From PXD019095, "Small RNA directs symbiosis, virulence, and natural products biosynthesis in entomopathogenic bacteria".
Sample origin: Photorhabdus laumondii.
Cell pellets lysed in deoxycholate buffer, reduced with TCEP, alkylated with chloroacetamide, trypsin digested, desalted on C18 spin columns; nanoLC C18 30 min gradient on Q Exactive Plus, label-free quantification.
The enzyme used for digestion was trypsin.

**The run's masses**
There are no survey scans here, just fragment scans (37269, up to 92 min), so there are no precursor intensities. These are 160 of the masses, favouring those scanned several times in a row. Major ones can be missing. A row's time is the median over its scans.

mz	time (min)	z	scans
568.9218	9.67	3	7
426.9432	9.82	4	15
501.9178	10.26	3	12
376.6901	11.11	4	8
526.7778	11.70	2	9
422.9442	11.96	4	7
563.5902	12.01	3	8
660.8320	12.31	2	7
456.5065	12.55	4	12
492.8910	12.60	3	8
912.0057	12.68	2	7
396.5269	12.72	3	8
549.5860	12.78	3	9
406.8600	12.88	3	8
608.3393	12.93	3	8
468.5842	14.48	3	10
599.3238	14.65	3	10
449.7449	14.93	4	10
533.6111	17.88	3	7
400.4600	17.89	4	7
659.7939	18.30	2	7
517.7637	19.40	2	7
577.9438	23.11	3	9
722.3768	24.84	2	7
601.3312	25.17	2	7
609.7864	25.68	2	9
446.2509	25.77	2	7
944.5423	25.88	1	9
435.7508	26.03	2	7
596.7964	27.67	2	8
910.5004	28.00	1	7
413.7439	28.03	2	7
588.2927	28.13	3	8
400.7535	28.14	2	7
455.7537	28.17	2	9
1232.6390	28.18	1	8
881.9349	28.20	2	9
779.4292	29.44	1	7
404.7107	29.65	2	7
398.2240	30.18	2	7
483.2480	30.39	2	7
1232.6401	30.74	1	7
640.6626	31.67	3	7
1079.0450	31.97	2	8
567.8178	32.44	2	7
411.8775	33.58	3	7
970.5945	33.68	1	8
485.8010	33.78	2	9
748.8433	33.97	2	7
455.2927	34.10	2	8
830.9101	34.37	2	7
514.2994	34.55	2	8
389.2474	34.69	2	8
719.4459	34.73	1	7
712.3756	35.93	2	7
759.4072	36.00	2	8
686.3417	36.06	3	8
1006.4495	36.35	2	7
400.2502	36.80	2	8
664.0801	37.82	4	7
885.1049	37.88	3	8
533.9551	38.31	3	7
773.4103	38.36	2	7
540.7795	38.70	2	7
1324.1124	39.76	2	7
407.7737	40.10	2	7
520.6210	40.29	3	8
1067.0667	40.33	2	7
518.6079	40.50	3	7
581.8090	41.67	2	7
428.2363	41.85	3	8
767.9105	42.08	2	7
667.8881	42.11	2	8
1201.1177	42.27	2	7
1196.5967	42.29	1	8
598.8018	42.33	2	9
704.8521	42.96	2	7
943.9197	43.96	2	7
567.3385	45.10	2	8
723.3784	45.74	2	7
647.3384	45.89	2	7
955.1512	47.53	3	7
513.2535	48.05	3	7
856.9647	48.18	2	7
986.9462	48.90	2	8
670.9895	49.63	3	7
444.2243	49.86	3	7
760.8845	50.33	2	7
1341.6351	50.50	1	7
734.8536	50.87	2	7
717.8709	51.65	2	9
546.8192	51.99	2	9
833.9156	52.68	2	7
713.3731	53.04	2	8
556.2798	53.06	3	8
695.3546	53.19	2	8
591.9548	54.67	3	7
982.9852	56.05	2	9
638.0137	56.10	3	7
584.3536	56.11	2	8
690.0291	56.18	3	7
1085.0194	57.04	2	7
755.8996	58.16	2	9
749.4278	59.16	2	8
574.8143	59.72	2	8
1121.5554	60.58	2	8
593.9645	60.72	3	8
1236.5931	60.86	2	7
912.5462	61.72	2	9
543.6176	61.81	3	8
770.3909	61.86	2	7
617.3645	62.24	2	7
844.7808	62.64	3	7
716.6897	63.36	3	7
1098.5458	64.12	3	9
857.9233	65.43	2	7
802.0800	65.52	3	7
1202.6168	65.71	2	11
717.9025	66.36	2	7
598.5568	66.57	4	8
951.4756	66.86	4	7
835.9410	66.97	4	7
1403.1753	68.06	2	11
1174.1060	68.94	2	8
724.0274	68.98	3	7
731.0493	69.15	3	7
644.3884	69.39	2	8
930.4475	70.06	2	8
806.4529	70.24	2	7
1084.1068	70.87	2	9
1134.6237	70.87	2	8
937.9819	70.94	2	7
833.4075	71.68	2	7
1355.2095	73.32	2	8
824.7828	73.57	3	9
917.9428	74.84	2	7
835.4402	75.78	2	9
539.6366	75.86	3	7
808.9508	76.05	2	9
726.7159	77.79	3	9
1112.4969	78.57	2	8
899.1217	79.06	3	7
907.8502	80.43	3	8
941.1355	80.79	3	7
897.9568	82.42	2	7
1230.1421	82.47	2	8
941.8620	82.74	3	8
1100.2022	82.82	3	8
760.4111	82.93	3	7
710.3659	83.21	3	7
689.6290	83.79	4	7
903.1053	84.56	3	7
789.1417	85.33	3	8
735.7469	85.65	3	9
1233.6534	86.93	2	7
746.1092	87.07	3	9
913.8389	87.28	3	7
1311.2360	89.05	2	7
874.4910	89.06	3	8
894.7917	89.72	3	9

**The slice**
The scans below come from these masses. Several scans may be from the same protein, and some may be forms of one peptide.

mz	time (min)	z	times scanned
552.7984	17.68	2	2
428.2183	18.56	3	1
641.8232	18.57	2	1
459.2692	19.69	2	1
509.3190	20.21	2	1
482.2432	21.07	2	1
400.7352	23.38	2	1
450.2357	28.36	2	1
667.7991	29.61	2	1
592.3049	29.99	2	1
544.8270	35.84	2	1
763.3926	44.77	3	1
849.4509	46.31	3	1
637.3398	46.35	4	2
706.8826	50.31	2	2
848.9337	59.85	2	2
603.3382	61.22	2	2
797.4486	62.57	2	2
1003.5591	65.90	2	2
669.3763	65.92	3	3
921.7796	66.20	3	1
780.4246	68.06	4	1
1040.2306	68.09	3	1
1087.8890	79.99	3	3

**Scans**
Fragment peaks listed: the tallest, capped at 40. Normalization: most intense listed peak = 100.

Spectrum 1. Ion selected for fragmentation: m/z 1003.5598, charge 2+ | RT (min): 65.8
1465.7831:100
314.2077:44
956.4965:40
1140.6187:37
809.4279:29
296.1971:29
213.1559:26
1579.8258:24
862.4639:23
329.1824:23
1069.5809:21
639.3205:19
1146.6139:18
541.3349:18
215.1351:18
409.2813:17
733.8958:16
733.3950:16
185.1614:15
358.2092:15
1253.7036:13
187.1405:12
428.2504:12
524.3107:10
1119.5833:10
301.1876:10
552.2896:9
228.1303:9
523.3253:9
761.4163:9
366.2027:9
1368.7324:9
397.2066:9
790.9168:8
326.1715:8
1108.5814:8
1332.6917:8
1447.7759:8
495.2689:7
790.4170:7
Interpretation: VLTLNPDIAIFGLSGHGPGK
Certainty: confident, 99%
From: ABC transporter substrate-binding protein (GPY51_01635, A0A6L9JFS6)
Marked peaks: y3 = 301.1876, y4 = 358.2092, y5 = 495.2689, y6 = 552.2896, y7 = 639.3205, y9 = 809.4279, y10 = 956.4965, y11 = 1069.5809, y12 = 1140.6187, y13 = 1253.7036, y14 = 1368.7324, y15 = 1465.7831, y15(2+) = 733.3950, y16 = 1579.8258, y16(2+) = 790.4170, b3 = 314.2077, b5 = 541.3349, y15-H2O = 1447.7759, b3-H2O = 296.1971, b4-H2O = 409.2813, b5-H2O = 523.3253, b5-NH3 = 524.3107, LT-CO internal = 187.1405, LT internal = 215.1351, LN internal = 228.1303, PDI internal = 326.1715, TLN internal = 329.1824, PDIA internal = 397.2066, y15(2+) isotope = 733.8958, y16(2+) isotope = 790.9168

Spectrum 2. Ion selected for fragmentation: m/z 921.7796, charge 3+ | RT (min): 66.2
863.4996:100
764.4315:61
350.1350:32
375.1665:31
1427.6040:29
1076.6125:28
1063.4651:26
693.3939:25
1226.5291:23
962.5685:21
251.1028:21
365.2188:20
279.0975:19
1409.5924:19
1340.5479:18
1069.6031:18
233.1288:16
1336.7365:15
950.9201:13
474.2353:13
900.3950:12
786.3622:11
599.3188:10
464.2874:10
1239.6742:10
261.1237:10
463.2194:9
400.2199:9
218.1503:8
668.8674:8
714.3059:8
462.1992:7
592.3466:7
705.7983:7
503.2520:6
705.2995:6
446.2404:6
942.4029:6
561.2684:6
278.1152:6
Interpretation: DYAIWHNYYNSPYNVVATQVFAK
Certainty: confident, 99%
From: ABC transporter substrate-binding protein (GPY51_01635, A0A6L9JFS6)
Marked peaks: y2 = 218.1503, y3 = 365.2188, y4 = 464.2874, y5 = 592.3466, y6 = 693.3939, y7 = 764.4315, y8 = 863.4996, y9 = 962.5685, y10 = 1076.6125, y11 = 1239.6742, y12 = 1336.7365, y12(2+) = 668.8674, b2 = 279.0975, b3 = 350.1350, b4 = 463.2194, b6 = 786.3622, b7 = 900.3950, b8 = 1063.4651, b9 = 1226.5291, b11 = 1427.6040, b11(2+) = 714.3059, b15(2+) = 950.9201, b11-H2O = 1409.5924, b11-H2O(2+) = 705.2995, b11-NH3(2+) = 705.7983, b15-NH3(2+) = 942.4029, a2 = 251.1028, PY-CO internal = 233.1288, PY internal = 261.1237, NY internal = 278.1152, PYN internal = 375.1665, VATQ internal = 400.2199, QVFA internal = 446.2404, YNSP internal = 462.1992, PYNV internal = 474.2353

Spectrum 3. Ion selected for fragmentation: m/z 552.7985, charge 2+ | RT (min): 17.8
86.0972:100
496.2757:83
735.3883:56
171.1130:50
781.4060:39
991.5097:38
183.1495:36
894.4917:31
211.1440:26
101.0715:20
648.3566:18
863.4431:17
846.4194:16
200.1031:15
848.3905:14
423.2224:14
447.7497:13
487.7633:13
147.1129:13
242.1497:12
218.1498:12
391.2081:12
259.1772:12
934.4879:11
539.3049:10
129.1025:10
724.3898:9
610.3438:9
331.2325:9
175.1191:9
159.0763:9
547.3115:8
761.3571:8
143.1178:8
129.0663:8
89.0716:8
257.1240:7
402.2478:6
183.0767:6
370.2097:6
Interpretation: LGAQSTSELAK
Certainty: confident, 99%
From: ABC transporter substrate-binding protein (GPY51_01635, A0A6L9JFS6)
Marked peaks: y1 = 147.1129, y2 = 218.1498, y3 = 331.2325, y5 = 547.3115, y6 = 648.3566, y7 = 735.3883, y8 = 863.4431, y9 = 934.4879, y10 = 991.5097, b2 = 171.1130, b3 = 242.1497, b4 = 370.2097, y1-H2O = 129.1025, y8-NH3 = 846.4194, y8-H2O(2+) = 423.2224, a2 = 143.1178, GA internal = 129.0663, AQ internal = 200.1031, GAQ internal = 257.1240, imm(L/I) = 86.0972, imm(Q) = 101.0715
Probable second peptide in the scan: LPLGNAHQVR [z=2] - y1 = 175.1191, b2 = 211.1440, y3 = 402.2478, y4 = 539.3049, y5 = 610.3438, y6 = 724.3898, y7 = 781.4060, y8 = 894.4917

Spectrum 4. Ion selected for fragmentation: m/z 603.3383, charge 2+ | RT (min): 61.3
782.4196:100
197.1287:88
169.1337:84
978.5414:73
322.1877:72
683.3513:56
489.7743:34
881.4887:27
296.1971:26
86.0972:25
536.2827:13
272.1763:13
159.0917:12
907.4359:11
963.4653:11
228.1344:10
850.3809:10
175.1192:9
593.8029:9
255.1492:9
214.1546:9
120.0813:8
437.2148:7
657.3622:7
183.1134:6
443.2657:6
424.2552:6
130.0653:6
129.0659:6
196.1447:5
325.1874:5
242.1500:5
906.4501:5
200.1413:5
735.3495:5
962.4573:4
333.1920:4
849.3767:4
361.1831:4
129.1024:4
Interpretation: AGVPVVFVDFR
Certainty: confident, 99%
From: ABC transporter substrate-binding protein (GPY51_01635, A0A6L9JFS6)
Marked peaks: y1 = 175.1192, y2 = 322.1877, y3 = 437.2148, y4 = 536.2827, y5 = 683.3513, y6 = 782.4196, y7 = 881.4887, y8 = 978.5414, y8(2+) = 489.7743, b2 = 129.0659, b3 = 228.1344, b4 = 325.1874, b5 = 424.2552, a3 = 200.1413, VP-CO internal = 169.1337, VP internal = 197.1287, VPV internal = 296.1971, PVVF internal = 443.2657, PVVFVD internal = 657.3622, imm(F) = 120.0813

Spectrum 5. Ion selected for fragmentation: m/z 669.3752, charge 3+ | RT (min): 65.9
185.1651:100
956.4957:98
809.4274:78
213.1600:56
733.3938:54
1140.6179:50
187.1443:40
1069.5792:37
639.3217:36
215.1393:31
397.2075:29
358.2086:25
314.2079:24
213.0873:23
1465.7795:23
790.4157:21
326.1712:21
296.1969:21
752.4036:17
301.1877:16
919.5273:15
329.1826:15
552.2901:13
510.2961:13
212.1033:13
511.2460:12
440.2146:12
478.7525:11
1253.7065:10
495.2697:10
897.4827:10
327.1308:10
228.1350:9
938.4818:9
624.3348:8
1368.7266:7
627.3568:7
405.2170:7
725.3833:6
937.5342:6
Same neutral mass as scan 1, at another charge and at about the same time. Recurring here: scan 1's y10, y11, y12, y13, y14, y15, y15(2+) and y16(2+).
Interpretation: VLTLNPDIAIFGLSGHGPGK
Certainty: confident, 99%
From: ABC transporter substrate-binding protein (GPY51_01635, A0A6L9JFS6)
Marked peaks: y3 = 301.1877, y4 = 358.2086, y5 = 495.2697, y6 = 552.2901, y7 = 639.3217, y8 = 752.4036, y9 = 809.4274, y9(2+) = 405.2170, y10 = 956.4957, y10(2+) = 478.7525, y11 = 1069.5792, y12 = 1140.6179, y13 = 1253.7065, y13(2+) = 627.3568, y14 = 1368.7266, y15 = 1465.7795, y15(2+) = 733.3938, y16(2+) = 790.4157, y18(2+) = 897.4827, b2 = 213.1600, b3 = 314.2079, b9 = 937.5342, y10-H2O = 938.4818, b3-H2O = 296.1969, b9-H2O = 919.5273, a2 = 185.1651, LT-CO internal = 187.1443, NP internal = 212.1033, PD internal = 213.0873, LT internal = 215.1393, LN internal = 228.1350, PDI internal = 326.1712, NPD internal = 327.1308, TLN internal = 329.1826, PDIA internal = 397.2075, LNPD internal = 440.2146, PDIAI internal = 510.2961

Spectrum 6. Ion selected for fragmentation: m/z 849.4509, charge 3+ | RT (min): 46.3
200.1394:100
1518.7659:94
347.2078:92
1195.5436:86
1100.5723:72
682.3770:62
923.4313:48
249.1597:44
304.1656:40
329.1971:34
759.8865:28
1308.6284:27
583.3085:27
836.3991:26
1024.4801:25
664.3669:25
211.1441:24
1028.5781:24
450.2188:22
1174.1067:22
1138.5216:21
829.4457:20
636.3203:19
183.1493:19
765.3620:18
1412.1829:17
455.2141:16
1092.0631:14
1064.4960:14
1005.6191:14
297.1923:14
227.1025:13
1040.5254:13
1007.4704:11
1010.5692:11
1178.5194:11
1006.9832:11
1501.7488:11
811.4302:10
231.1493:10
Interpretation: AKFPEIDKVPLIGNTSAESVSSEK
Certainty: confident, 99%
From: ABC transporter substrate-binding protein (GPY51_01635, A0A6L9JFS6)
Marked peaks: y4 = 450.2188, y6 = 636.3203, y7 = 765.3620, y8 = 836.3991, y9 = 923.4313, y10 = 1024.4801, y11 = 1138.5216, y12 = 1195.5436, y13 = 1308.6284, y15 = 1518.7659, y15(2+) = 759.8865, y21(2+) = 1100.5723, y22(2+) = 1174.1067, b2 = 200.1394, b3 = 347.2078, b9 = 1028.5781, y12-NH3 = 1178.5194, y15-NH3 = 1501.7488, y21-NH3(2+) = 1092.0631, b3-H2O = 329.1971, b9-H2O = 1010.5692, PL-CO internal = 183.1493, PL internal = 211.1441, PE internal = 227.1025, PEID internal = 455.2141, PEIDK internal = 583.3085, PEIDKV internal = 682.3770

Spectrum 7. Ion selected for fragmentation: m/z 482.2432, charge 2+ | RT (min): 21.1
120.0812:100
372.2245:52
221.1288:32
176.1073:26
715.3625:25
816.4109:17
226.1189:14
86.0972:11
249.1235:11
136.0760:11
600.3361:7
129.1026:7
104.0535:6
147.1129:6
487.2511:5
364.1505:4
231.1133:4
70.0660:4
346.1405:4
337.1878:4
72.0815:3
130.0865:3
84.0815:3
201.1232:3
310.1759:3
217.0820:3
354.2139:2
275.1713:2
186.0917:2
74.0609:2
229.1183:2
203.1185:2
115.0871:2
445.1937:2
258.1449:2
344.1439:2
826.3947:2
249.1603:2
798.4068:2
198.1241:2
Interpretation: FTDLDPQK
Certainty: confident, 99%
From: ABC transporter substrate-binding protein (GPY51_01635, A0A6L9JFS6)
Marked peaks: y1 = 147.1129, y2 = 275.1713, y3 = 372.2245, y4 = 487.2511, y5 = 600.3361, y6 = 715.3625, y7 = 816.4109, b2 = 249.1235, b3 = 364.1505, y1-H2O = 129.1026, y1-NH3 = 130.0865, y2-NH3 = 258.1449, y3-H2O = 354.2139, y7-H2O = 798.4068, b2-H2O = 231.1133, b3-H2O = 346.1405, a2 = 221.1288, PQ-CO internal = 198.1241, DL-CO internal = 201.1232, TD internal = 217.0820, PQ internal = 226.1189, DL internal = 229.1183, DLD internal = 344.1439, TDLD internal = 445.1937, imm(P) = 70.0660, imm(T) = 74.0609, imm(K-NH3) = 84.0815, imm(L/I) = 86.0972, imm(F) = 120.0812

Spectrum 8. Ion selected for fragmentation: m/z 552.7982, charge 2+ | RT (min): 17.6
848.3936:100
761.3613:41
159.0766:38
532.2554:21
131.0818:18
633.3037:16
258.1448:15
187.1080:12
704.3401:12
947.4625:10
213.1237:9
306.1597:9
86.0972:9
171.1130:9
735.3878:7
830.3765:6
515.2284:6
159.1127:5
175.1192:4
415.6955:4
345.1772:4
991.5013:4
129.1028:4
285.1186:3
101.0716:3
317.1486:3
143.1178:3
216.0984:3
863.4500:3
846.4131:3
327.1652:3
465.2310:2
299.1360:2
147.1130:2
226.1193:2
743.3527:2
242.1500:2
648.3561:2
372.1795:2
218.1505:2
Same precursor as scan 3 and at about the same time. Shared peaks include that scan's b2, b3, y1, y2, y6, y7, y8 and y10.
Interpretation: LGAQSTSELAK
Certainty: fairly confident, 90%
From: ABC transporter substrate-binding protein (GPY51_01635, A0A6L9JFS6)
Marked peaks: y1 = 147.1130, y2 = 218.1505, y6 = 648.3561, y7 = 735.3878, y8 = 863.4500, y10 = 991.5013, b2 = 171.1130, b3 = 242.1500, y1-H2O = 129.1028, y8-NH3 = 846.4131, a2 = 143.1178, imm(L/I) = 86.0972, imm(Q) = 101.0716
Probable second peptide in the scan: SAVSGATPEMR [z=2] - b2 = 159.0766, y1 = 175.1192, b3 = 258.1448, y2 = 306.1597, b4 = 345.1772, y4 = 532.2554, y5 = 633.3037, y6 = 704.3401, y7 = 761.3613, y8 = 848.3936, y9 = 947.4625

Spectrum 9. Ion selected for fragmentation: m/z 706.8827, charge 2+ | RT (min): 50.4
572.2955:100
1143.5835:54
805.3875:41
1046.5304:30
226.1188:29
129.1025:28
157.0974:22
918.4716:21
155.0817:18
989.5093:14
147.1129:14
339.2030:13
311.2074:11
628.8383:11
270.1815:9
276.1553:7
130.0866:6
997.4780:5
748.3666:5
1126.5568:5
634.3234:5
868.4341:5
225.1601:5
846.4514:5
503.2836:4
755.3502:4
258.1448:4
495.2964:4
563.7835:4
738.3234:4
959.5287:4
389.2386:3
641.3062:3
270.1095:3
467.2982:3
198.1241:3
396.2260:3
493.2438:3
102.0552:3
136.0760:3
Interpretation: GVLPGALGNMNLEK
Certainty: confident, 99%
From: ABC transporter substrate-binding protein (GPY51_01635, A0A6L9JFS6)
Marked peaks: y1 = 147.1129, y2 = 276.1553, y3 = 389.2386, y4 = 503.2836, y5 = 634.3234, y6 = 748.3666, y7 = 805.3875, y8 = 918.4716, y9 = 989.5093, y10 = 1046.5304, y11 = 1143.5835, y11(2+) = 572.2955, y12(2+) = 628.8383, b2 = 157.0974, b3 = 270.1815, b6 = 495.2964, y1-NH3 = 130.0866, y2-H2O = 258.1448, y11-NH3 = 1126.5568, y11-NH3(2+) = 563.7835, a2 = 129.1025, a6 = 467.2982, PG internal = 155.0817, PGA internal = 226.1188, LPGA internal = 339.2030, PGALG internal = 396.2260, imm(E) = 102.0552

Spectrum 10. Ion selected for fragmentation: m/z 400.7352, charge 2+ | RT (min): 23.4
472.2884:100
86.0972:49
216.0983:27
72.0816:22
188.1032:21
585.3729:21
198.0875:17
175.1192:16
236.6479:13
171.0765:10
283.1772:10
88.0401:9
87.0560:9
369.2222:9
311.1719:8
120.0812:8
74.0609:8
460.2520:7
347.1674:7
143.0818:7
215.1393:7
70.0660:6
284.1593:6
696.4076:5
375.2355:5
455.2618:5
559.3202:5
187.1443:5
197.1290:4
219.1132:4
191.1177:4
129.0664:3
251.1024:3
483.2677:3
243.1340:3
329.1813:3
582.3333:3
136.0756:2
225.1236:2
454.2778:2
Interpretation: NTLPSIR
Certainty: confident, 99%
From: ABC transporter substrate-binding protein (GPY51_01635, A0A6L9JFS6)
Marked peaks: y1 = 175.1192, y3 = 375.2355, y4 = 472.2884, y4(2+) = 236.6479, y5 = 585.3729, b2 = 216.0983, b3 = 329.1813, y4-H2O = 454.2778, y4-NH3 = 455.2618, b2-H2O = 198.0875, b3-H2O = 311.1719, a1 = 87.0560, a2 = 188.1032, TL-CO internal = 187.1443, TL-H2O internal = 197.1290, TL internal = 215.1393, imm(P) = 70.0660, imm(T) = 74.0609, imm(L/I) = 86.0972

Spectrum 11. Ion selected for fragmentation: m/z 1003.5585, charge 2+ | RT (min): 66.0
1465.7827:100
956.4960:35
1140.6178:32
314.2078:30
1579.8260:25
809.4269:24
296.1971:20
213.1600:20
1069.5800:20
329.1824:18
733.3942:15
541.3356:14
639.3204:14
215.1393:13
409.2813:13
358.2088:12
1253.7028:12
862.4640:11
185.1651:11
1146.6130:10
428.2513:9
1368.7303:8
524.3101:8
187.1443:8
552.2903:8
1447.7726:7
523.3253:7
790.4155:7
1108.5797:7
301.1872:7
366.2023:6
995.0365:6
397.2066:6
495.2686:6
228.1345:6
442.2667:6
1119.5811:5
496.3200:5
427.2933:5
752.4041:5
The same neutral mass as scan 5, in a different charge state and at about the same time. The peaks in common include that scan's y10, y11, y12, y13, y14, y15, y15(2+) and y16(2+).
Interpretation: VLTLNPDIAIFGLSGHGPGK
Certainty: confident, 99%
From: ABC transporter substrate-binding protein (GPY51_01635, A0A6L9JFS6)
Marked peaks: y3 = 301.1872, y4 = 358.2088, y5 = 495.2686, y6 = 552.2903, y7 = 639.3204, y8 = 752.4041, y9 = 809.4269, y10 = 956.4960, y11 = 1069.5800, y12 = 1140.6178, y13 = 1253.7028, y14 = 1368.7303, y15 = 1465.7827, y15(2+) = 733.3942, y16 = 1579.8260, y16(2+) = 790.4155, b2 = 213.1600, b3 = 314.2078, b4 = 427.2933, b5 = 541.3356, y15-H2O = 1447.7726, b3-H2O = 296.1971, b4-H2O = 409.2813, b5-H2O = 523.3253, b5-NH3 = 524.3101, a2 = 185.1651, prec-NH3(2+) = 995.0365, LT-CO internal = 187.1443, LT internal = 215.1393, LN internal = 228.1345, TLN internal = 329.1824, PDIA internal = 397.2066, LTLN internal = 442.2667

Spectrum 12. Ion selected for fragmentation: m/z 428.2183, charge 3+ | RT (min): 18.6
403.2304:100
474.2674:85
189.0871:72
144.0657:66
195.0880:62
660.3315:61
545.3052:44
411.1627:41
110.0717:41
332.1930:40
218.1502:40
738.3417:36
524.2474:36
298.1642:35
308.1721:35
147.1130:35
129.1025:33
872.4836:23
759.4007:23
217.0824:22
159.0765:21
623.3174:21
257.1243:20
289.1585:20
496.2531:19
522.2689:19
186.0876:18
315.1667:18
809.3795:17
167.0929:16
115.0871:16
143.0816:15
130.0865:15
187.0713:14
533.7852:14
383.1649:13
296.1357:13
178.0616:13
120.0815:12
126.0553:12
Interpretation: DTGHLVDAAANAK
Certainty: confident, 99%
From: Two-component system response regulator PhoP (phoP, A0A6L9JEC0)
Marked peaks: y1 = 147.1130, y2 = 218.1502, y3 = 332.1930, y4 = 403.2304, y5 = 474.2674, y6 = 545.3052, y7 = 660.3315, y8 = 759.4007, y9 = 872.4836, y11(2+) = 533.7852, b2 = 217.0824, b4 = 411.1627, b5 = 524.2474, b6 = 623.3174, b7 = 738.3417, b8 = 809.3795, y1-H2O = 129.1025, y1-NH3 = 130.0865, y3-NH3 = 315.1667, a2 = 189.0871, a4 = 383.1649, a5 = 496.2531, AA-CO internal = 115.0871, AA internal = 143.0816, TG internal = 159.0765, GH-CO internal = 167.0929, AN internal = 186.0876, DA internal = 187.0713, GH internal = 195.0880, AAN internal = 257.1243, TGH internal = 296.1357, GHL internal = 308.1721, imm(H) = 110.0717

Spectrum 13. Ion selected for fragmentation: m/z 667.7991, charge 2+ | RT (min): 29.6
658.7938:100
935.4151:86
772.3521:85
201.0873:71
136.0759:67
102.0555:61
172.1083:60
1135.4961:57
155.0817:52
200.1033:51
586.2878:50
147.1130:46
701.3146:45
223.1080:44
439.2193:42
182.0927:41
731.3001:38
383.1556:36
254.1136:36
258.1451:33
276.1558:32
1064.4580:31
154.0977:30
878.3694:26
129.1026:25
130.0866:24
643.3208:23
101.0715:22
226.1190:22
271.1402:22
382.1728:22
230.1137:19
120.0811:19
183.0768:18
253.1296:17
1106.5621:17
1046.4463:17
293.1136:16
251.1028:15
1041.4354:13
Interpretation: QAAEYADFYEK
Certainty: confident, 99%
From: ABC transporter substrate-binding protein (GPY51_01635, A0A6L9JFS6)
Marked peaks: y1 = 147.1130, y2 = 276.1558, y3 = 439.2193, y4 = 586.2878, y5 = 701.3146, y6 = 772.3521, y7 = 935.4151, y8 = 1064.4580, y9 = 1135.4961, b2 = 200.1033, b3 = 271.1402, y1-H2O = 129.1026, y1-NH3 = 130.0866, y2-H2O = 258.1451, y8-H2O = 1046.4463, b2-H2O = 182.0927, b2-NH3 = 183.0768, b3-H2O = 253.1296, b3-NH3 = 254.1136, b4-H2O = 382.1728, b4-NH3 = 383.1556, b7-H2O = 731.3001, b8-H2O = 878.3694, b9-H2O = 1041.4354, a1 = 101.0715, a2 = 172.1083, prec-H2O(2+) = 658.7938, AE internal = 201.0873, EY internal = 293.1136, imm(E) = 102.0555, imm(F) = 120.0811, imm(Y) = 136.0759

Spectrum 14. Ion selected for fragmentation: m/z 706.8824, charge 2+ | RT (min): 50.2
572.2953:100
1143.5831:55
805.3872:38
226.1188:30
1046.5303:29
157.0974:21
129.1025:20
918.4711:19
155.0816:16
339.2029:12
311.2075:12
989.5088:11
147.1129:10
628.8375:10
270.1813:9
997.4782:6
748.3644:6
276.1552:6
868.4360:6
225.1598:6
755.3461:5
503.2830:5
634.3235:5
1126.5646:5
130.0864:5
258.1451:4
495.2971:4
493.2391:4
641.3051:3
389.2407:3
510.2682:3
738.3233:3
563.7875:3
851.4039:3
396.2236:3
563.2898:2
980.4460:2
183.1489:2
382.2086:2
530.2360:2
The same precursor as scan 9 and at about the same time. Recurring here: scan 9's y6, y7, y8, y9, y10, y11, y11(2+) and y12(2+).
Interpretation: GVLPGALGNMNLEK
Certainty: confident, 99%
From: ABC transporter substrate-binding protein (GPY51_01635, A0A6L9JFS6)
Marked peaks: y1 = 147.1129, y2 = 276.1552, y3 = 389.2407, y4 = 503.2830, y5 = 634.3235, y6 = 748.3644, y7 = 805.3872, y8 = 918.4711, y9 = 989.5088, y10 = 1046.5303, y11 = 1143.5831, y11(2+) = 572.2953, y12(2+) = 628.8375, b2 = 157.0974, b3 = 270.1813, b6 = 495.2971, y1-NH3 = 130.0864, y2-H2O = 258.1451, y11-NH3 = 1126.5646, y11-H2O(2+) = 563.2898, y11-NH3(2+) = 563.7875, a2 = 129.1025, PG internal = 155.0816, PGA internal = 226.1188, LPGA internal = 339.2029, PGALG internal = 396.2236, PGALGN internal = 510.2682

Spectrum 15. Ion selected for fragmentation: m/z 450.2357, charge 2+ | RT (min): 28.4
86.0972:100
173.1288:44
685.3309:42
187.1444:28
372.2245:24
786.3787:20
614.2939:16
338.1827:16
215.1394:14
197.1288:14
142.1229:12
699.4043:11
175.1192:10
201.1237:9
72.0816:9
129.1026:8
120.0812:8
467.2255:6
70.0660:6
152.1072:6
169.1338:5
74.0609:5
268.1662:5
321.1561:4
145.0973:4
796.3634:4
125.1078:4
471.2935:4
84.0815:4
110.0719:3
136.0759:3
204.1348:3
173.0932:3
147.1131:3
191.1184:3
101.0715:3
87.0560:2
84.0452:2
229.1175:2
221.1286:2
Interpretation: LTAFEYR
Certainty: confident, 99%
From: Two-component system response regulator PhoP (phoP, A0A6L9JEC0)
Marked peaks: y1 = 175.1192, y2 = 338.1827, y3 = 467.2255, y4 = 614.2939, y5 = 685.3309, y6 = 786.3787, b2 = 215.1394, y2-NH3 = 321.1561, b2-H2O = 197.1288, b3-H2O = 268.1662, a2 = 187.1444, TA-CO internal = 145.0973, TA internal = 173.0932, imm(T) = 74.0609, imm(E-H2O) = 84.0452, imm(L/I) = 86.0972, imm(F) = 120.0812, imm(Y) = 136.0759

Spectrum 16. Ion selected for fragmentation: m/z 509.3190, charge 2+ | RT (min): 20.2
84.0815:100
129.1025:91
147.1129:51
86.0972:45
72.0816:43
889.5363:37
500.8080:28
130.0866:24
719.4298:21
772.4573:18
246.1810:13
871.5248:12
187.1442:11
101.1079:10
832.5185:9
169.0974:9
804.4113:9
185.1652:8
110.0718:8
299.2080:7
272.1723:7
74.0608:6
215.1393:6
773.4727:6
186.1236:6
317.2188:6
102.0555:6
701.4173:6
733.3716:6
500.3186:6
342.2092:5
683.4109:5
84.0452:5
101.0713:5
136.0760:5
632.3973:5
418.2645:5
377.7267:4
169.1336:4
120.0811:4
Interpretation: KGISTLTAVK
Certainty: confident, 99%
From: ABC transporter substrate-binding protein (GPY51_01635, A0A6L9JFS6)
Marked peaks: y1 = 147.1129, y2 = 246.1810, y3 = 317.2188, y4 = 418.2645, y6 = 632.3973, y7 = 719.4298, y8 = 832.5185, y9 = 889.5363, b2 = 186.1236, b3 = 299.2080, b7 = 701.4173, b8 = 772.4573, b9 = 871.5248, y1-H2O = 129.1025, y1-NH3 = 130.0866, b2-NH3 = 169.0974, b7-H2O = 683.4109, b7-H2O(2+) = 342.2092, b8-H2O(2+) = 377.7267, a1 = 101.1079, prec-H2O(2+) = 500.3186, prec-NH3(2+) = 500.8080, TL-CO internal = 187.1442, TL internal = 215.1393, imm(V) = 72.0816, imm(T) = 74.0608, imm(K-NH3) = 84.0815, imm(L/I) = 86.0972, b8 isotope = 773.4727

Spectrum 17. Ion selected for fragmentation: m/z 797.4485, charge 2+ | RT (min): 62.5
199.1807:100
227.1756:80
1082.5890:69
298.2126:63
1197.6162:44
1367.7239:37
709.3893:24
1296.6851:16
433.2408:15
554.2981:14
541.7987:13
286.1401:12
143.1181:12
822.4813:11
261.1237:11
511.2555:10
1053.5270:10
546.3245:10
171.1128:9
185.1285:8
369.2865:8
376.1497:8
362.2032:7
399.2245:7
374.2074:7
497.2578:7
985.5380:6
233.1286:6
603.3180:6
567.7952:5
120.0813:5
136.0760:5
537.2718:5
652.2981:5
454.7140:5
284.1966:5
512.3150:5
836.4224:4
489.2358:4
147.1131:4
Interpretation: IIAVDPYIYIASGAK
Certainty: confident, 99%
From: ABC transporter substrate-binding protein (GPY51_01635, A0A6L9JFS6)
Marked peaks: y1 = 147.1131, y4 = 362.2032, y5 = 433.2408, y6 = 546.3245, y7 = 709.3893, y9 = 985.5380, y10 = 1082.5890, y10(2+) = 541.7987, y11 = 1197.6162, y12 = 1296.6851, y13 = 1367.7239, b2 = 227.1756, b3 = 298.2126, a2 = 199.1807, AV-CO internal = 143.1181, AV internal = 171.1128, IA internal = 185.1285, PY-CO internal = 233.1286, PY internal = 261.1237, IAV internal = 284.1966, AVD internal = 286.1401, PYI internal = 374.2074, DPY internal = 376.1497, IAVD internal = 399.2245, DPYI internal = 489.2358, PYIY internal = 537.2718, imm(Y) = 136.0760

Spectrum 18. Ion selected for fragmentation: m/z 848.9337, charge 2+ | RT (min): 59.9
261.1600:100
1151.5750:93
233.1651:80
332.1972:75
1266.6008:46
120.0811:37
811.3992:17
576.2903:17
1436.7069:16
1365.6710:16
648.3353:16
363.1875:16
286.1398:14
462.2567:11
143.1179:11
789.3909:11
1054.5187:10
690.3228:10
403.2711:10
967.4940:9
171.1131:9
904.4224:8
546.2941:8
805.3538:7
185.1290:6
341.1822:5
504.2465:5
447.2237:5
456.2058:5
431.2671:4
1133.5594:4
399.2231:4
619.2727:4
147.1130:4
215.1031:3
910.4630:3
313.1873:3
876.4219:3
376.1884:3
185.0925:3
Interpretation: FLAVDPSGVYWVSEK
Certainty: confident, 99%
From: ABC transporter substrate-binding protein (GPY51_01635, A0A6L9JFS6)
Marked peaks: y1 = 147.1130, y3 = 363.1875, y4 = 462.2567, y5 = 648.3353, y6 = 811.3992, y7 = 910.4630, y8 = 967.4940, y9 = 1054.5187, y10 = 1151.5750, y10(2+) = 576.2903, y11 = 1266.6008, y12 = 1365.6710, y13 = 1436.7069, b2 = 261.1600, b3 = 332.1972, b4 = 431.2671, b5 = 546.2941, y7-NH3(2+) = 447.2237, y10-H2O = 1133.5594, a2 = 233.1651, a4 = 403.2711, AV-CO internal = 143.1179, AV internal = 171.1131, PS internal = 185.0925, LA internal = 185.1290, VD internal = 215.1031, AVD internal = 286.1398, PSGV internal = 341.1822, LAVD internal = 399.2231, PSGVY internal = 504.2465, PSGVYW internal = 690.3228, imm(F) = 120.0811

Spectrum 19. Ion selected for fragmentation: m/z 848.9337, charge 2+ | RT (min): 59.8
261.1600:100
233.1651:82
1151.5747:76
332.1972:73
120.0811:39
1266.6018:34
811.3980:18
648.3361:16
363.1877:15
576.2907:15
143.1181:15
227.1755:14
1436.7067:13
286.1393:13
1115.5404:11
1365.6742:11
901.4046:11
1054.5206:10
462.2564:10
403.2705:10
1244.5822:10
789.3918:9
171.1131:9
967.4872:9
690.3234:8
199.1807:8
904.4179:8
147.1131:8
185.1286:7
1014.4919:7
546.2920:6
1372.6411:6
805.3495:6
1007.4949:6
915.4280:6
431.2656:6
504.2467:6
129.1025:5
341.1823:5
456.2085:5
The same precursor as scan 18 and at about the same time. The peaks in common include scan 18's y6, y8, y9, y10, y10(2+), y11, y12 and y13.
Interpretation: FLAVDPSGVYWVSEK
Certainty: confident, 99%
From: ABC transporter substrate-binding protein (GPY51_01635, A0A6L9JFS6)
Marked peaks: y1 = 147.1131, y3 = 363.1877, y4 = 462.2564, y5 = 648.3361, y6 = 811.3980, y8 = 967.4872, y9 = 1054.5206, y10 = 1151.5747, y10(2+) = 576.2907, y11 = 1266.6018, y12 = 1365.6742, y13 = 1436.7067, b2 = 261.1600, b3 = 332.1972, b4 = 431.2656, b5 = 546.2920, y1-H2O = 129.1025, a2 = 233.1651, a4 = 403.2705, AV-CO internal = 143.1181, AV internal = 171.1131, LA internal = 185.1286, AVD internal = 286.1393, PSGV internal = 341.1823, PSGVY internal = 504.2467, PSGVYW internal = 690.3234, imm(F) = 120.0811
Probable second peptide in the scan: ILVQETIYDTFAER [z=2] - b2 = 227.1755, y7 = 901.4046, y8 = 1014.4919, y9 = 1115.5404, y10 = 1244.5822, y11 = 1372.6411

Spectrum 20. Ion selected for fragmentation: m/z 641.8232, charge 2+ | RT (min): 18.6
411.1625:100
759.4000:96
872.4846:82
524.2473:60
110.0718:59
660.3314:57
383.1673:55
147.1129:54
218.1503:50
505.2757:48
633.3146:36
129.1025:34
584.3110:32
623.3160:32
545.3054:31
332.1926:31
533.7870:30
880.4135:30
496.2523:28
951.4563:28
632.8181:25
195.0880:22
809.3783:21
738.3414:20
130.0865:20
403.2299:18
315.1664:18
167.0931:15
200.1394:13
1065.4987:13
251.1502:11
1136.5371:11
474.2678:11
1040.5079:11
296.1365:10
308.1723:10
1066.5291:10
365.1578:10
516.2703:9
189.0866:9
The same neutral mass as scan 12, at another charge and at about the same time. Shared peaks include scan 12's y3, y4, y5, y6, y7, y8, y9 and y11(2+).
Interpretation: DTGHLVDAAANAK
Certainty: confident, 99%
From: Two-component system response regulator PhoP (phoP, A0A6L9JEC0)
Marked peaks: y1 = 147.1129, y2 = 218.1503, y3 = 332.1926, y4 = 403.2299, y5 = 474.2678, y6 = 545.3054, y7 = 660.3314, y8 = 759.4000, y9 = 872.4846, y10(2+) = 505.2757, y11(2+) = 533.7870, y12(2+) = 584.3110, b4 = 411.1625, b5 = 524.2473, b6 = 623.3160, b7 = 738.3414, b8 = 809.3783, b9 = 880.4135, b10 = 951.4563, b11 = 1065.4987, b12 = 1136.5371, y1-H2O = 129.1025, y1-NH3 = 130.0865, y2-H2O = 200.1394, y3-NH3 = 315.1664, a2 = 189.0866, a4 = 383.1673, a5 = 496.2523, prec-H2O(2+) = 632.8181, prec-NH3(2+) = 633.3146, GH-CO internal = 167.0931, GH internal = 195.0880, HL internal = 251.1502, TGH internal = 296.1365, GHL internal = 308.1723, imm(H) = 110.0718

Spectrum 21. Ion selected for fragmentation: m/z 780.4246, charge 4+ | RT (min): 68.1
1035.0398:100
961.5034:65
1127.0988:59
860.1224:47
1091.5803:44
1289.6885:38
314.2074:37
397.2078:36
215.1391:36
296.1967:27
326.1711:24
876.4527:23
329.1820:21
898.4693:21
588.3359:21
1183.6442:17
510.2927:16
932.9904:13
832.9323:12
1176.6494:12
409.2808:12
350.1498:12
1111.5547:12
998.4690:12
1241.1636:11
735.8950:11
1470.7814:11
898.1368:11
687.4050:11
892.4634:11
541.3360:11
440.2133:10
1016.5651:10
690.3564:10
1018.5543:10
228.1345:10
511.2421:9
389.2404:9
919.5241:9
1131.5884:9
Relative to scan 1, the neutral mass is about 1112.56 Da heavier. Recurring here: that scan's b3 and b5. Shifted by that mass, divided by the ion's charge: that scan's y4 to 1470.7814 (y14 here), y15(2+) to 1289.6885 (y25(2+) here).
Interpretation: VLTLNPDIAIFGLSGHGPGKDSELVAQLEK
Certainty: confident, 99%
From: ABC transporter substrate-binding protein (GPY51_01635, A0A6L9JFS6)
Marked peaks: y3 = 389.2404, y5 = 588.3359, y6 = 687.4050, y9 = 1016.5651, y10 = 1131.5884, y14 = 1470.7814, y14(2+) = 735.8950, y16(2+) = 832.9323, y17(2+) = 876.4527, y18(2+) = 932.9904, y19(2+) = 961.5034, y20(2+) = 1035.0398, y20(3+) = 690.3564, y21(2+) = 1091.5803, y22(2+) = 1127.0988, y23(2+) = 1183.6442, y24(2+) = 1241.1636, y25(2+) = 1289.6885, y25(3+) = 860.1224, y26(3+) = 898.1368, b3 = 314.2074, b5 = 541.3360, b3-H2O = 296.1967, b4-H2O = 409.2808, b9-H2O = 919.5241, LT internal = 215.1391, LN internal = 228.1345, PDI internal = 326.1711, TLN internal = 329.1820, PDIA internal = 397.2078, LNPD internal = 440.2133, PDIAI internal = 510.2927, y26(3+) isotope = 898.4693

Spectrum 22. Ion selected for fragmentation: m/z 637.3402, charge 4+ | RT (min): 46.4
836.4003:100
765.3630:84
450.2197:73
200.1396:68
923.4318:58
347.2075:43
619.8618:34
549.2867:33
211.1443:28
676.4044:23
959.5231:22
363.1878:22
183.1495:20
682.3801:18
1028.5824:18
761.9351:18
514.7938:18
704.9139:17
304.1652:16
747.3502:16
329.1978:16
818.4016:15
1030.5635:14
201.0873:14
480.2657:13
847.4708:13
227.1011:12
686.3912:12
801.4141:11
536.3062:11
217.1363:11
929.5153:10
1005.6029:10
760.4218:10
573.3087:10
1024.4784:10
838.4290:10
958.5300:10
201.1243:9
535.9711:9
The same neutral mass as scan 6, in a different charge state and at about the same time. Shared peaks include that scan's b2, b3, b9, y4, y7, y8, y9 and y10.
Interpretation: AKFPEIDKVPLIGNTSAESVSSEK
Certainty: confident, 99%
From: ABC transporter substrate-binding protein (GPY51_01635, A0A6L9JFS6)
Marked peaks: y3 = 363.1878, y4 = 450.2197, y5 = 549.2867, y7 = 765.3630, y8 = 836.4003, y9 = 923.4318, y10 = 1024.4784, b2 = 200.1396, b3 = 347.2075, b5 = 573.3087, b6 = 686.3912, b7 = 801.4141, b8 = 929.5153, b9 = 1028.5824, b9(2+) = 514.7938, b11(2+) = 619.8618, b12(2+) = 676.4044, b13(2+) = 704.9139, b14(2+) = 761.9351, y7-H2O = 747.3502, b3-H2O = 329.1978, PL-CO internal = 183.1495, AE internal = 201.0873, PL internal = 211.1443, PE internal = 227.1011, PEIDKV internal = 682.3801

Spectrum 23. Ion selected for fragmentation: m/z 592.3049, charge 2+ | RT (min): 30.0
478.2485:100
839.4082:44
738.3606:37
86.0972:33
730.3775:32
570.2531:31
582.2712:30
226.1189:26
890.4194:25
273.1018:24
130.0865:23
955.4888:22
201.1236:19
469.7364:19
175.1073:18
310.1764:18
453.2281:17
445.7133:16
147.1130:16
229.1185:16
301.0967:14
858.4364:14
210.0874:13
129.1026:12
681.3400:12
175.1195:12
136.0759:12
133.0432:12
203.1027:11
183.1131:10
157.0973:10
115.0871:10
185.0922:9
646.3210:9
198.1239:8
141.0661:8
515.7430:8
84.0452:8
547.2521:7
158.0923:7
Interpretation: LDPQSYAVYK
Certainty: confident, 99%
From: ABC transporter substrate-binding protein (GPY51_01635, A0A6L9JFS6)
Marked peaks: y1 = 147.1130, y2 = 310.1764, y6 = 730.3775, y7 = 858.4364, y8 = 955.4888, y8(2+) = 478.2485, b2 = 229.1185, y1-H2O = 129.1026, y1-NH3 = 130.0865, y8-NH3(2+) = 469.7364, a2 = 201.1236, PQ-CO internal = 198.1239, PQ internal = 226.1189, PQSYA internal = 547.2521, PQSYAV internal = 646.3210, imm(Q-NH3) = 84.0452, imm(L/I) = 86.0972, imm(Y) = 136.0759

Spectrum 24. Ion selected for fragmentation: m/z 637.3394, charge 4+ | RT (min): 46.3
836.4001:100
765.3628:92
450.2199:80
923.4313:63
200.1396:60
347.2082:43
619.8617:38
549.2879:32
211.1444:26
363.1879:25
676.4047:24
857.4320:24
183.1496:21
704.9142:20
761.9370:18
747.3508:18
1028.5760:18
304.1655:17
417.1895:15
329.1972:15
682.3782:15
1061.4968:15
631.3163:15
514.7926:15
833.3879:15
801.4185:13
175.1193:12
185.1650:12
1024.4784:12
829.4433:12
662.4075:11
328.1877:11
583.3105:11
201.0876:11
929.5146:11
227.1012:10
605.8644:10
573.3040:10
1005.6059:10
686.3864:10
The same neutral mass as scan 6, in a different charge state and at about the same time. Shared peaks include that scan's b2, b3, b9, y4, y7, y8, y9 and y10.
Interpretation: AKFPEIDKVPLIGNTSAESVSSEK
Certainty: confident, 99%
From: ABC transporter substrate-binding protein (GPY51_01635, A0A6L9JFS6)
Marked peaks: y3 = 363.1879, y4 = 450.2199, y5 = 549.2879, y7 = 765.3628, y8 = 836.4001, y9 = 923.4313, y10 = 1024.4784, b2 = 200.1396, b3 = 347.2082, b5 = 573.3040, b6 = 686.3864, b7 = 801.4185, b8 = 929.5146, b9 = 1028.5760, b9(2+) = 514.7926, b11(2+) = 619.8617, b12(2+) = 676.4047, b13(2+) = 704.9142, b14(2+) = 761.9370, y7-H2O = 747.3508, b3-H2O = 329.1972, PL-CO internal = 183.1496, AE internal = 201.0876, PL internal = 211.1444, PE internal = 227.1012, PEIDK internal = 583.3105, PEIDKV internal = 682.3782

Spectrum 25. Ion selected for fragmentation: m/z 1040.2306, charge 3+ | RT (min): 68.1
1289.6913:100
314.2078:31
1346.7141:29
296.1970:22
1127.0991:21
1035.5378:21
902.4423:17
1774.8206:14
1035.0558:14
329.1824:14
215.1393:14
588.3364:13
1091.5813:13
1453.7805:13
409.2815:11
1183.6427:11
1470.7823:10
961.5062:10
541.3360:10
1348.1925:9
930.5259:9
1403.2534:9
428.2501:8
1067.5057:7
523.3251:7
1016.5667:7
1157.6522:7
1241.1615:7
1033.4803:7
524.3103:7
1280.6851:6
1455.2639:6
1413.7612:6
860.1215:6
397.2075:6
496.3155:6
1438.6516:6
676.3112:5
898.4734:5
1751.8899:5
The same neutral mass as scan 21, at another charge and at about the same time. The peaks in common include scan 21's y9, y14, y19(2+), y21(2+), y22(2+), y23(2+), y24(2+) and y25(2+).
Interpretation: VLTLNPDIAIFGLSGHGPGKDSELVAQLEK
Certainty: confident, 99%
From: ABC transporter substrate-binding protein (GPY51_01635, A0A6L9JFS6)
Marked peaks: y5 = 588.3364, y9 = 1016.5667, y13 = 1413.7612, y14 = 1470.7823, y17 = 1751.8899, y19(2+) = 961.5062, y21(2+) = 1091.5813, y22(2+) = 1127.0991, y23(2+) = 1183.6427, y24(2+) = 1241.1615, y25(2+) = 1289.6913, y26(2+) = 1346.7141, y27(2+) = 1403.2534, y28(2+) = 1453.7805, b3 = 314.2078, b5 = 541.3360, y25-H2O(2+) = 1280.6851, b3-H2O = 296.1970, b4-H2O = 409.2815, b5-H2O = 523.3251, b5-NH3 = 524.3103, LT internal = 215.1393, TLN internal = 329.1824, PDIA internal = 397.2075

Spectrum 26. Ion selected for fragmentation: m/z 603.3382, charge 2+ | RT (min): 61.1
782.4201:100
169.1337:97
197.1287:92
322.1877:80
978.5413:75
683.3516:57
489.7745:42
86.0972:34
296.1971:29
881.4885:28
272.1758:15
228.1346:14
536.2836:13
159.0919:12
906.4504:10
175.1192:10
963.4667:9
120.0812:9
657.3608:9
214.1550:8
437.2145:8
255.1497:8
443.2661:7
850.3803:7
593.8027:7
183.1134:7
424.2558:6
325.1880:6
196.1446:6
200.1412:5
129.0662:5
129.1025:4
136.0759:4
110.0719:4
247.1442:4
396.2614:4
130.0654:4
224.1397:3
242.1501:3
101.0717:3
The same precursor as scan 4 and at about the same time. The peaks in common include that scan's y2, y3, y4, y5, y6, y7, y8 and y8(2+).
Interpretation: AGVPVVFVDFR
Certainty: confident, 99%
From: ABC transporter substrate-binding protein (GPY51_01635, A0A6L9JFS6)
Marked peaks: y1 = 175.1192, y2 = 322.1877, y3 = 437.2145, y4 = 536.2836, y5 = 683.3516, y6 = 782.4201, y7 = 881.4885, y8 = 978.5413, y8(2+) = 489.7745, b2 = 129.0662, b3 = 228.1346, b4 = 325.1880, b5 = 424.2558, a2 = 101.0717, a3 = 200.1412, a5 = 396.2614, VP-CO internal = 169.1337, VP internal = 197.1287, VF internal = 247.1442, VPV internal = 296.1971, PVVF internal = 443.2661, PVVFVD internal = 657.3608, imm(F) = 120.0812

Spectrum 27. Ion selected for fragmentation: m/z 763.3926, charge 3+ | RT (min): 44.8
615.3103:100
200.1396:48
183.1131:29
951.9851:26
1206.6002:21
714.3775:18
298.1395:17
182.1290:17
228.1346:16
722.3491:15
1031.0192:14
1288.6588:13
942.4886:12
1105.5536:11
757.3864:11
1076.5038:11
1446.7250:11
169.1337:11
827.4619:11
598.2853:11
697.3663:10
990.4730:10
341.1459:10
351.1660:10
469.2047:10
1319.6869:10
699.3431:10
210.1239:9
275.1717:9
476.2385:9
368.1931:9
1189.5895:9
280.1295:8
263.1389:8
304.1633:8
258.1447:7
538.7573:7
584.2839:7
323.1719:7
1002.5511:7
Interpretation: QVSAPVYSHLTYDIVPNEQK
Certainty: confident, 99%
From: Pantothenate kinase (coaA, Q7MYE7)
Marked peaks: y2 = 275.1717, y5 = 615.3103, y6 = 714.3775, y7 = 827.4619, y8 = 942.4886, y9 = 1105.5536, y10 = 1206.6002, y11 = 1319.6869, y16(2+) = 951.9851, y18(2+) = 1031.0192, b2 = 228.1346, y2-NH3 = 258.1447, y5-NH3 = 598.2853, b2-H2O = 210.1239, b3-NH3 = 298.1395, b4-H2O = 368.1931, b9-H2O(2+) = 476.2385, b13-H2O(2+) = 722.3491, a2 = 200.1396, prec-H2O(3+) = 757.3864, VY internal = 263.1389, PNE internal = 341.1459, PNEQ internal = 469.2047, PVYSH internal = 584.2839, PVYSHL internal = 697.3663

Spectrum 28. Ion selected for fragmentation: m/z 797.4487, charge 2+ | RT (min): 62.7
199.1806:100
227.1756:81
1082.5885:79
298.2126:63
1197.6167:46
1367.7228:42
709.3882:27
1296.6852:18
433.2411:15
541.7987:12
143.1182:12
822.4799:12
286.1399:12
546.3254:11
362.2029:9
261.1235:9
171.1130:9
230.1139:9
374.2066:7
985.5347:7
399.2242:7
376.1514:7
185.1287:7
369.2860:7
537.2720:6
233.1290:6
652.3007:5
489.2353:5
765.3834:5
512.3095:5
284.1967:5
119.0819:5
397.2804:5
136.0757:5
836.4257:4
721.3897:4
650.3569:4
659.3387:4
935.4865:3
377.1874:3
Same precursor as scan 17 and at about the same time. Shared peaks include scan 17's y6, y7, y9, y10, y10(2+), y11, y12 and y13.
Interpretation: IIAVDPYIYIASGAK
Certainty: confident, 99%
From: ABC transporter substrate-binding protein (GPY51_01635, A0A6L9JFS6)
Marked peaks: y4 = 362.2029, y5 = 433.2411, y6 = 546.3254, y7 = 709.3882, y8 = 822.4799, y9 = 985.5347, y10 = 1082.5885, y10(2+) = 541.7987, y11 = 1197.6167, y12 = 1296.6852, y13 = 1367.7228, b2 = 227.1756, b3 = 298.2126, b4 = 397.2804, b5 = 512.3095, a2 = 199.1806, a4 = 369.2860, AV-CO internal = 143.1182, AV internal = 171.1130, IA internal = 185.1287, PY-CO internal = 233.1290, PY internal = 261.1235, IAV internal = 284.1967, AVD internal = 286.1399, PYI internal = 374.2066, DPY internal = 376.1514, IAVD internal = 399.2242, DPYI internal = 489.2353, PYIY internal = 537.2720, PYIYI internal = 650.3569, PYIYIA internal = 721.3897, imm(Y) = 136.0757

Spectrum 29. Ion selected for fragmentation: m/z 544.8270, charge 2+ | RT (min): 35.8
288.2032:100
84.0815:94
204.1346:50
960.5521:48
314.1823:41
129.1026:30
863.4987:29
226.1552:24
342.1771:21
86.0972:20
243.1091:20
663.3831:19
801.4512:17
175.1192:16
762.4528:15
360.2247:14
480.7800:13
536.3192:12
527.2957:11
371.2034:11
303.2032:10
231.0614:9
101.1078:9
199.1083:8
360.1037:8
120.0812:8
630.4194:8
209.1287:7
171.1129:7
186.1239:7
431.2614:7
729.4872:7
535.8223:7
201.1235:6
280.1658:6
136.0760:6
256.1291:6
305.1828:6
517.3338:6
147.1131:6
Interpretation: KPTVFIDLR
Certainty: confident, 99%
From: ABC transporter substrate-binding protein (GPY51_01635, A0A6L9JFS6)
Marked peaks: y1 = 175.1192, y2 = 288.2032, y5 = 663.3831, y6 = 762.4528, y7 = 863.4987, y8 = 960.5521, y8(2+) = 480.7800, b2 = 226.1552, b7 = 801.4512, b2-NH3 = 209.1287, a1 = 101.1078, prec-H2O(2+) = 535.8223, prec-NH3(2+) = 536.3192, PT-CO internal = 171.1129, PT internal = 199.1083, TV internal = 201.1235, VFI internal = 360.2247, imm(K-NH3) = 84.0815, imm(L/I) = 86.0972, imm(F) = 120.0812
Probable second peptide in the scan: DDEVIVLTGK [z=2] - y1 = 147.1131, y2 = 204.1346, b2 = 231.0614, y3 = 305.1828, b3 = 360.1037, y5 = 517.3338, y6 = 630.4194, y7 = 729.4872

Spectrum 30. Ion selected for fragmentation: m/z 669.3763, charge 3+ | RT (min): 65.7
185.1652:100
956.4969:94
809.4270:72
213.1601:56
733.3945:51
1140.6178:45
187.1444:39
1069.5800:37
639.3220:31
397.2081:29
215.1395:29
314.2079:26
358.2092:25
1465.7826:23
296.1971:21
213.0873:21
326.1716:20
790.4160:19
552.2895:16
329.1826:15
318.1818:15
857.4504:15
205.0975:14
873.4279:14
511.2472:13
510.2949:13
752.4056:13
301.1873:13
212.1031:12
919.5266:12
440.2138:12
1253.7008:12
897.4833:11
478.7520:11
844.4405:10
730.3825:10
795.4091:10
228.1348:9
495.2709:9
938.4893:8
The same neutral mass as scan 1, in a different charge state and at about the same time. Shared peaks include that scan's y9, y10, y11, y12, y13, y15, y15(2+) and y16(2+).
Interpretation: VLTLNPDIAIFGLSGHGPGK
Certainty: confident, 99%
From: ABC transporter substrate-binding protein (GPY51_01635, A0A6L9JFS6)
Marked peaks: y3 = 301.1873, y4 = 358.2092, y5 = 495.2709, y6 = 552.2895, y7 = 639.3220, y8 = 752.4056, y9 = 809.4270, y10 = 956.4969, y10(2+) = 478.7520, y11 = 1069.5800, y12 = 1140.6178, y13 = 1253.7008, y15 = 1465.7826, y15(2+) = 733.3945, y16(2+) = 790.4160, y18(2+) = 897.4833, b2 = 213.1601, b3 = 314.2079, y10-H2O = 938.4893, b3-H2O = 296.1971, b9-H2O = 919.5266, a2 = 185.1652, LT-CO internal = 187.1444, FG internal = 205.0975, NP internal = 212.1031, PD internal = 213.0873, LT internal = 215.1395, LN internal = 228.1348, IFG internal = 318.1818, PDI internal = 326.1716, TLN internal = 329.1826, PDIA internal = 397.2081, LNPD internal = 440.2138, PDIAI internal = 510.2949

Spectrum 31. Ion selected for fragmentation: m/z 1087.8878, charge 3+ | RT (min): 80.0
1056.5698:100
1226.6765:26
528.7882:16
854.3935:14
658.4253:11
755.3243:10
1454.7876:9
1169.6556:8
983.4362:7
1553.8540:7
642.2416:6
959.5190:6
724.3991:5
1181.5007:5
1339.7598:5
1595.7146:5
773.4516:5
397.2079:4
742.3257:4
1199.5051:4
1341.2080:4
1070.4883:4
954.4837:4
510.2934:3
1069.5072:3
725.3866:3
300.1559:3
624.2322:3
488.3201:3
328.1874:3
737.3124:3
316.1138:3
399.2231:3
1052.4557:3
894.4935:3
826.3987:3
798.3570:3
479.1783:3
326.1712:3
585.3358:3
Interpretation: EADYYLVESEPDIAIVDLGLPGEDGLSLIR
Certainty: confident, 99%
From: Two-component system response regulator PhoP (phoP, A0A6L9JEC0)
Marked peaks: y4 = 488.3201, y6 = 658.4253, y7 = 773.4516, y9 = 959.5190, y10 = 1056.5698, y10(2+) = 528.7882, y11 = 1169.6556, y11(2+) = 585.3358, y12 = 1226.6765, y13 = 1339.7598, y14 = 1454.7876, y15 = 1553.8540, b3 = 316.1138, b4 = 479.1783, b5 = 642.2416, b6 = 755.3243, b7 = 854.3935, b8 = 983.4362, b10 = 1199.5051, b14 = 1595.7146, b5-H2O = 624.2322, b6-H2O = 737.3124, b9-H2O = 1052.4557, b10-H2O = 1181.5007, a7 = 826.3987, DIA internal = 300.1559, PDI internal = 326.1712, IVD internal = 328.1874, PDIA internal = 397.2079, AIVD internal = 399.2231, PDIAI internal = 510.2934

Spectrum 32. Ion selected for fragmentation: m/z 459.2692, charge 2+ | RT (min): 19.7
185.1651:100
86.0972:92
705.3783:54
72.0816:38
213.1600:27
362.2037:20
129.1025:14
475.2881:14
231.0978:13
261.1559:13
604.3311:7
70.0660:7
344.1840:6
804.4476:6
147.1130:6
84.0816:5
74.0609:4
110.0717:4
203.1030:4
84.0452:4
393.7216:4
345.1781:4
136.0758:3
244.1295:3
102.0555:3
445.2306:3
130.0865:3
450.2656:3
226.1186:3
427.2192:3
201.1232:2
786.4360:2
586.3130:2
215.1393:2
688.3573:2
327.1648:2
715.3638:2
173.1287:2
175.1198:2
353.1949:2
Interpretation: LVTEITNK
Certainty: confident, 99%
From: ABC transporter substrate-binding protein (GPY51_01635, A0A6L9JFS6)
Marked peaks: y1 = 147.1130, y2 = 261.1559, y3 = 362.2037, y4 = 475.2881, y5 = 604.3311, y6 = 705.3783, y6(2+) = 353.1949, y7 = 804.4476, b2 = 213.1600, y1-H2O = 129.1025, y1-NH3 = 130.0865, y2-NH3 = 244.1295, y3-NH3 = 345.1781, y6-NH3 = 688.3573, y7-H2O = 786.4360, y7-H2O(2+) = 393.7216, a2 = 185.1651, prec-H2O(2+) = 450.2656, VT-CO internal = 173.1287, VT internal = 201.1232, TE-CO internal = 203.1030, IT internal = 215.1393, TE internal = 231.0978, TEI internal = 344.1840, TEIT internal = 445.2306, imm(V) = 72.0816, imm(T) = 74.0609, imm(E-H2O) = 84.0452, imm(K-NH3) = 84.0816, imm(L/I) = 86.0972, imm(E) = 102.0555

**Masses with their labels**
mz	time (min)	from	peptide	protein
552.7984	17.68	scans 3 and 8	LGAQSTSELAK	ABC transporter substrate-binding protein (A0A6L9JFS6)
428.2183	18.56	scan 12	DTGHLVDAAANAK	phoP
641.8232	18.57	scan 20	DTGHLVDAAANAK	phoP
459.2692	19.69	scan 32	LVTEITNK	ABC transporter substrate-binding protein (A0A6L9JFS6)
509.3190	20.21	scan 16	KGISTLTAVK	ABC transporter substrate-binding protein (A0A6L9JFS6)
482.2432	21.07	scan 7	FTDLDPQK	ABC transporter substrate-binding protein (A0A6L9JFS6)
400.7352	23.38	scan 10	NTLPSIR	ABC transporter substrate-binding protein (A0A6L9JFS6)
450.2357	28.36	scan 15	LTAFEYR	phoP
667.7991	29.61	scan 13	QAAEYADFYEK	ABC transporter substrate-binding protein (A0A6L9JFS6)
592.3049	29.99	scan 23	LDPQSYAVYK	ABC transporter substrate-binding protein (A0A6L9JFS6)
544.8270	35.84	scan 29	KPTVFIDLR	ABC transporter substrate-binding protein (A0A6L9JFS6)
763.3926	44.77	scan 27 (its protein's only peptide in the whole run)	QVSAPVYSHLTYDIVPNEQK	coaA (rests on one peptide)
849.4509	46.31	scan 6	AKFPEIDKVPLIGNTSAESVSSEK	ABC transporter substrate-binding protein (A0A6L9JFS6)
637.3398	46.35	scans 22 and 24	AKFPEIDKVPLIGNTSAESVSSEK	ABC transporter substrate-binding protein (A0A6L9JFS6)
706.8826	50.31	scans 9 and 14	GVLPGALGNMNLEK	ABC transporter substrate-binding protein (A0A6L9JFS6)
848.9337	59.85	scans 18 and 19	FLAVDPSGVYWVSEK	ABC transporter substrate-binding protein (A0A6L9JFS6)
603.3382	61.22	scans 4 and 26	AGVPVVFVDFR	ABC transporter substrate-binding protein (A0A6L9JFS6)
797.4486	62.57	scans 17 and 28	IIAVDPYIYIASGAK	ABC transporter substrate-binding protein (A0A6L9JFS6)
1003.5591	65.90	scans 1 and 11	VLTLNPDIAIFGLSGHGPGK	ABC transporter substrate-binding protein (A0A6L9JFS6)
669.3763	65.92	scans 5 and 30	VLTLNPDIAIFGLSGHGPGK	ABC transporter substrate-binding protein (A0A6L9JFS6)
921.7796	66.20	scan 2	DYAIWHNYYNSPYNVVATQVFAK	ABC transporter substrate-binding protein (A0A6L9JFS6)
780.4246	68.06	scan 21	VLTLNPDIAIFGLSGHGPGKDSELVAQLEK	ABC transporter substrate-binding protein (A0A6L9JFS6)
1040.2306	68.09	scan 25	VLTLNPDIAIFGLSGHGPGKDSELVAQLEK	ABC transporter substrate-binding protein (A0A6L9JFS6)
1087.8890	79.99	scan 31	EADYYLVESEPDIAIVDLGLPGEDGLSLIR	phoP

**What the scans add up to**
- Scans 1, 2, 3, 4, 5, 6, 7, 8, 9, 10, 11, 13, 14, 16, 17, 18, 19, 21, 22, 23, 24, 25, 26, 28, 29, 30 and 32: 16 peptides of ABC transporter substrate-binding protein (GPY51_01635, A0A6L9JFS6). These scans cover residues 83-157, 163-169, 180-190, 194-201, 207-215, 246-274, 285-295, 305-314, 318-340, 347-354 and 363-377 of its 377 residues.
- Scans 12, 15, 20 and 31: 3 peptides of Two-component system response regulator PhoP (phoP, A0A6L9JEC0). These scans cover residues 22-64 and 150-156 of its 222 residues.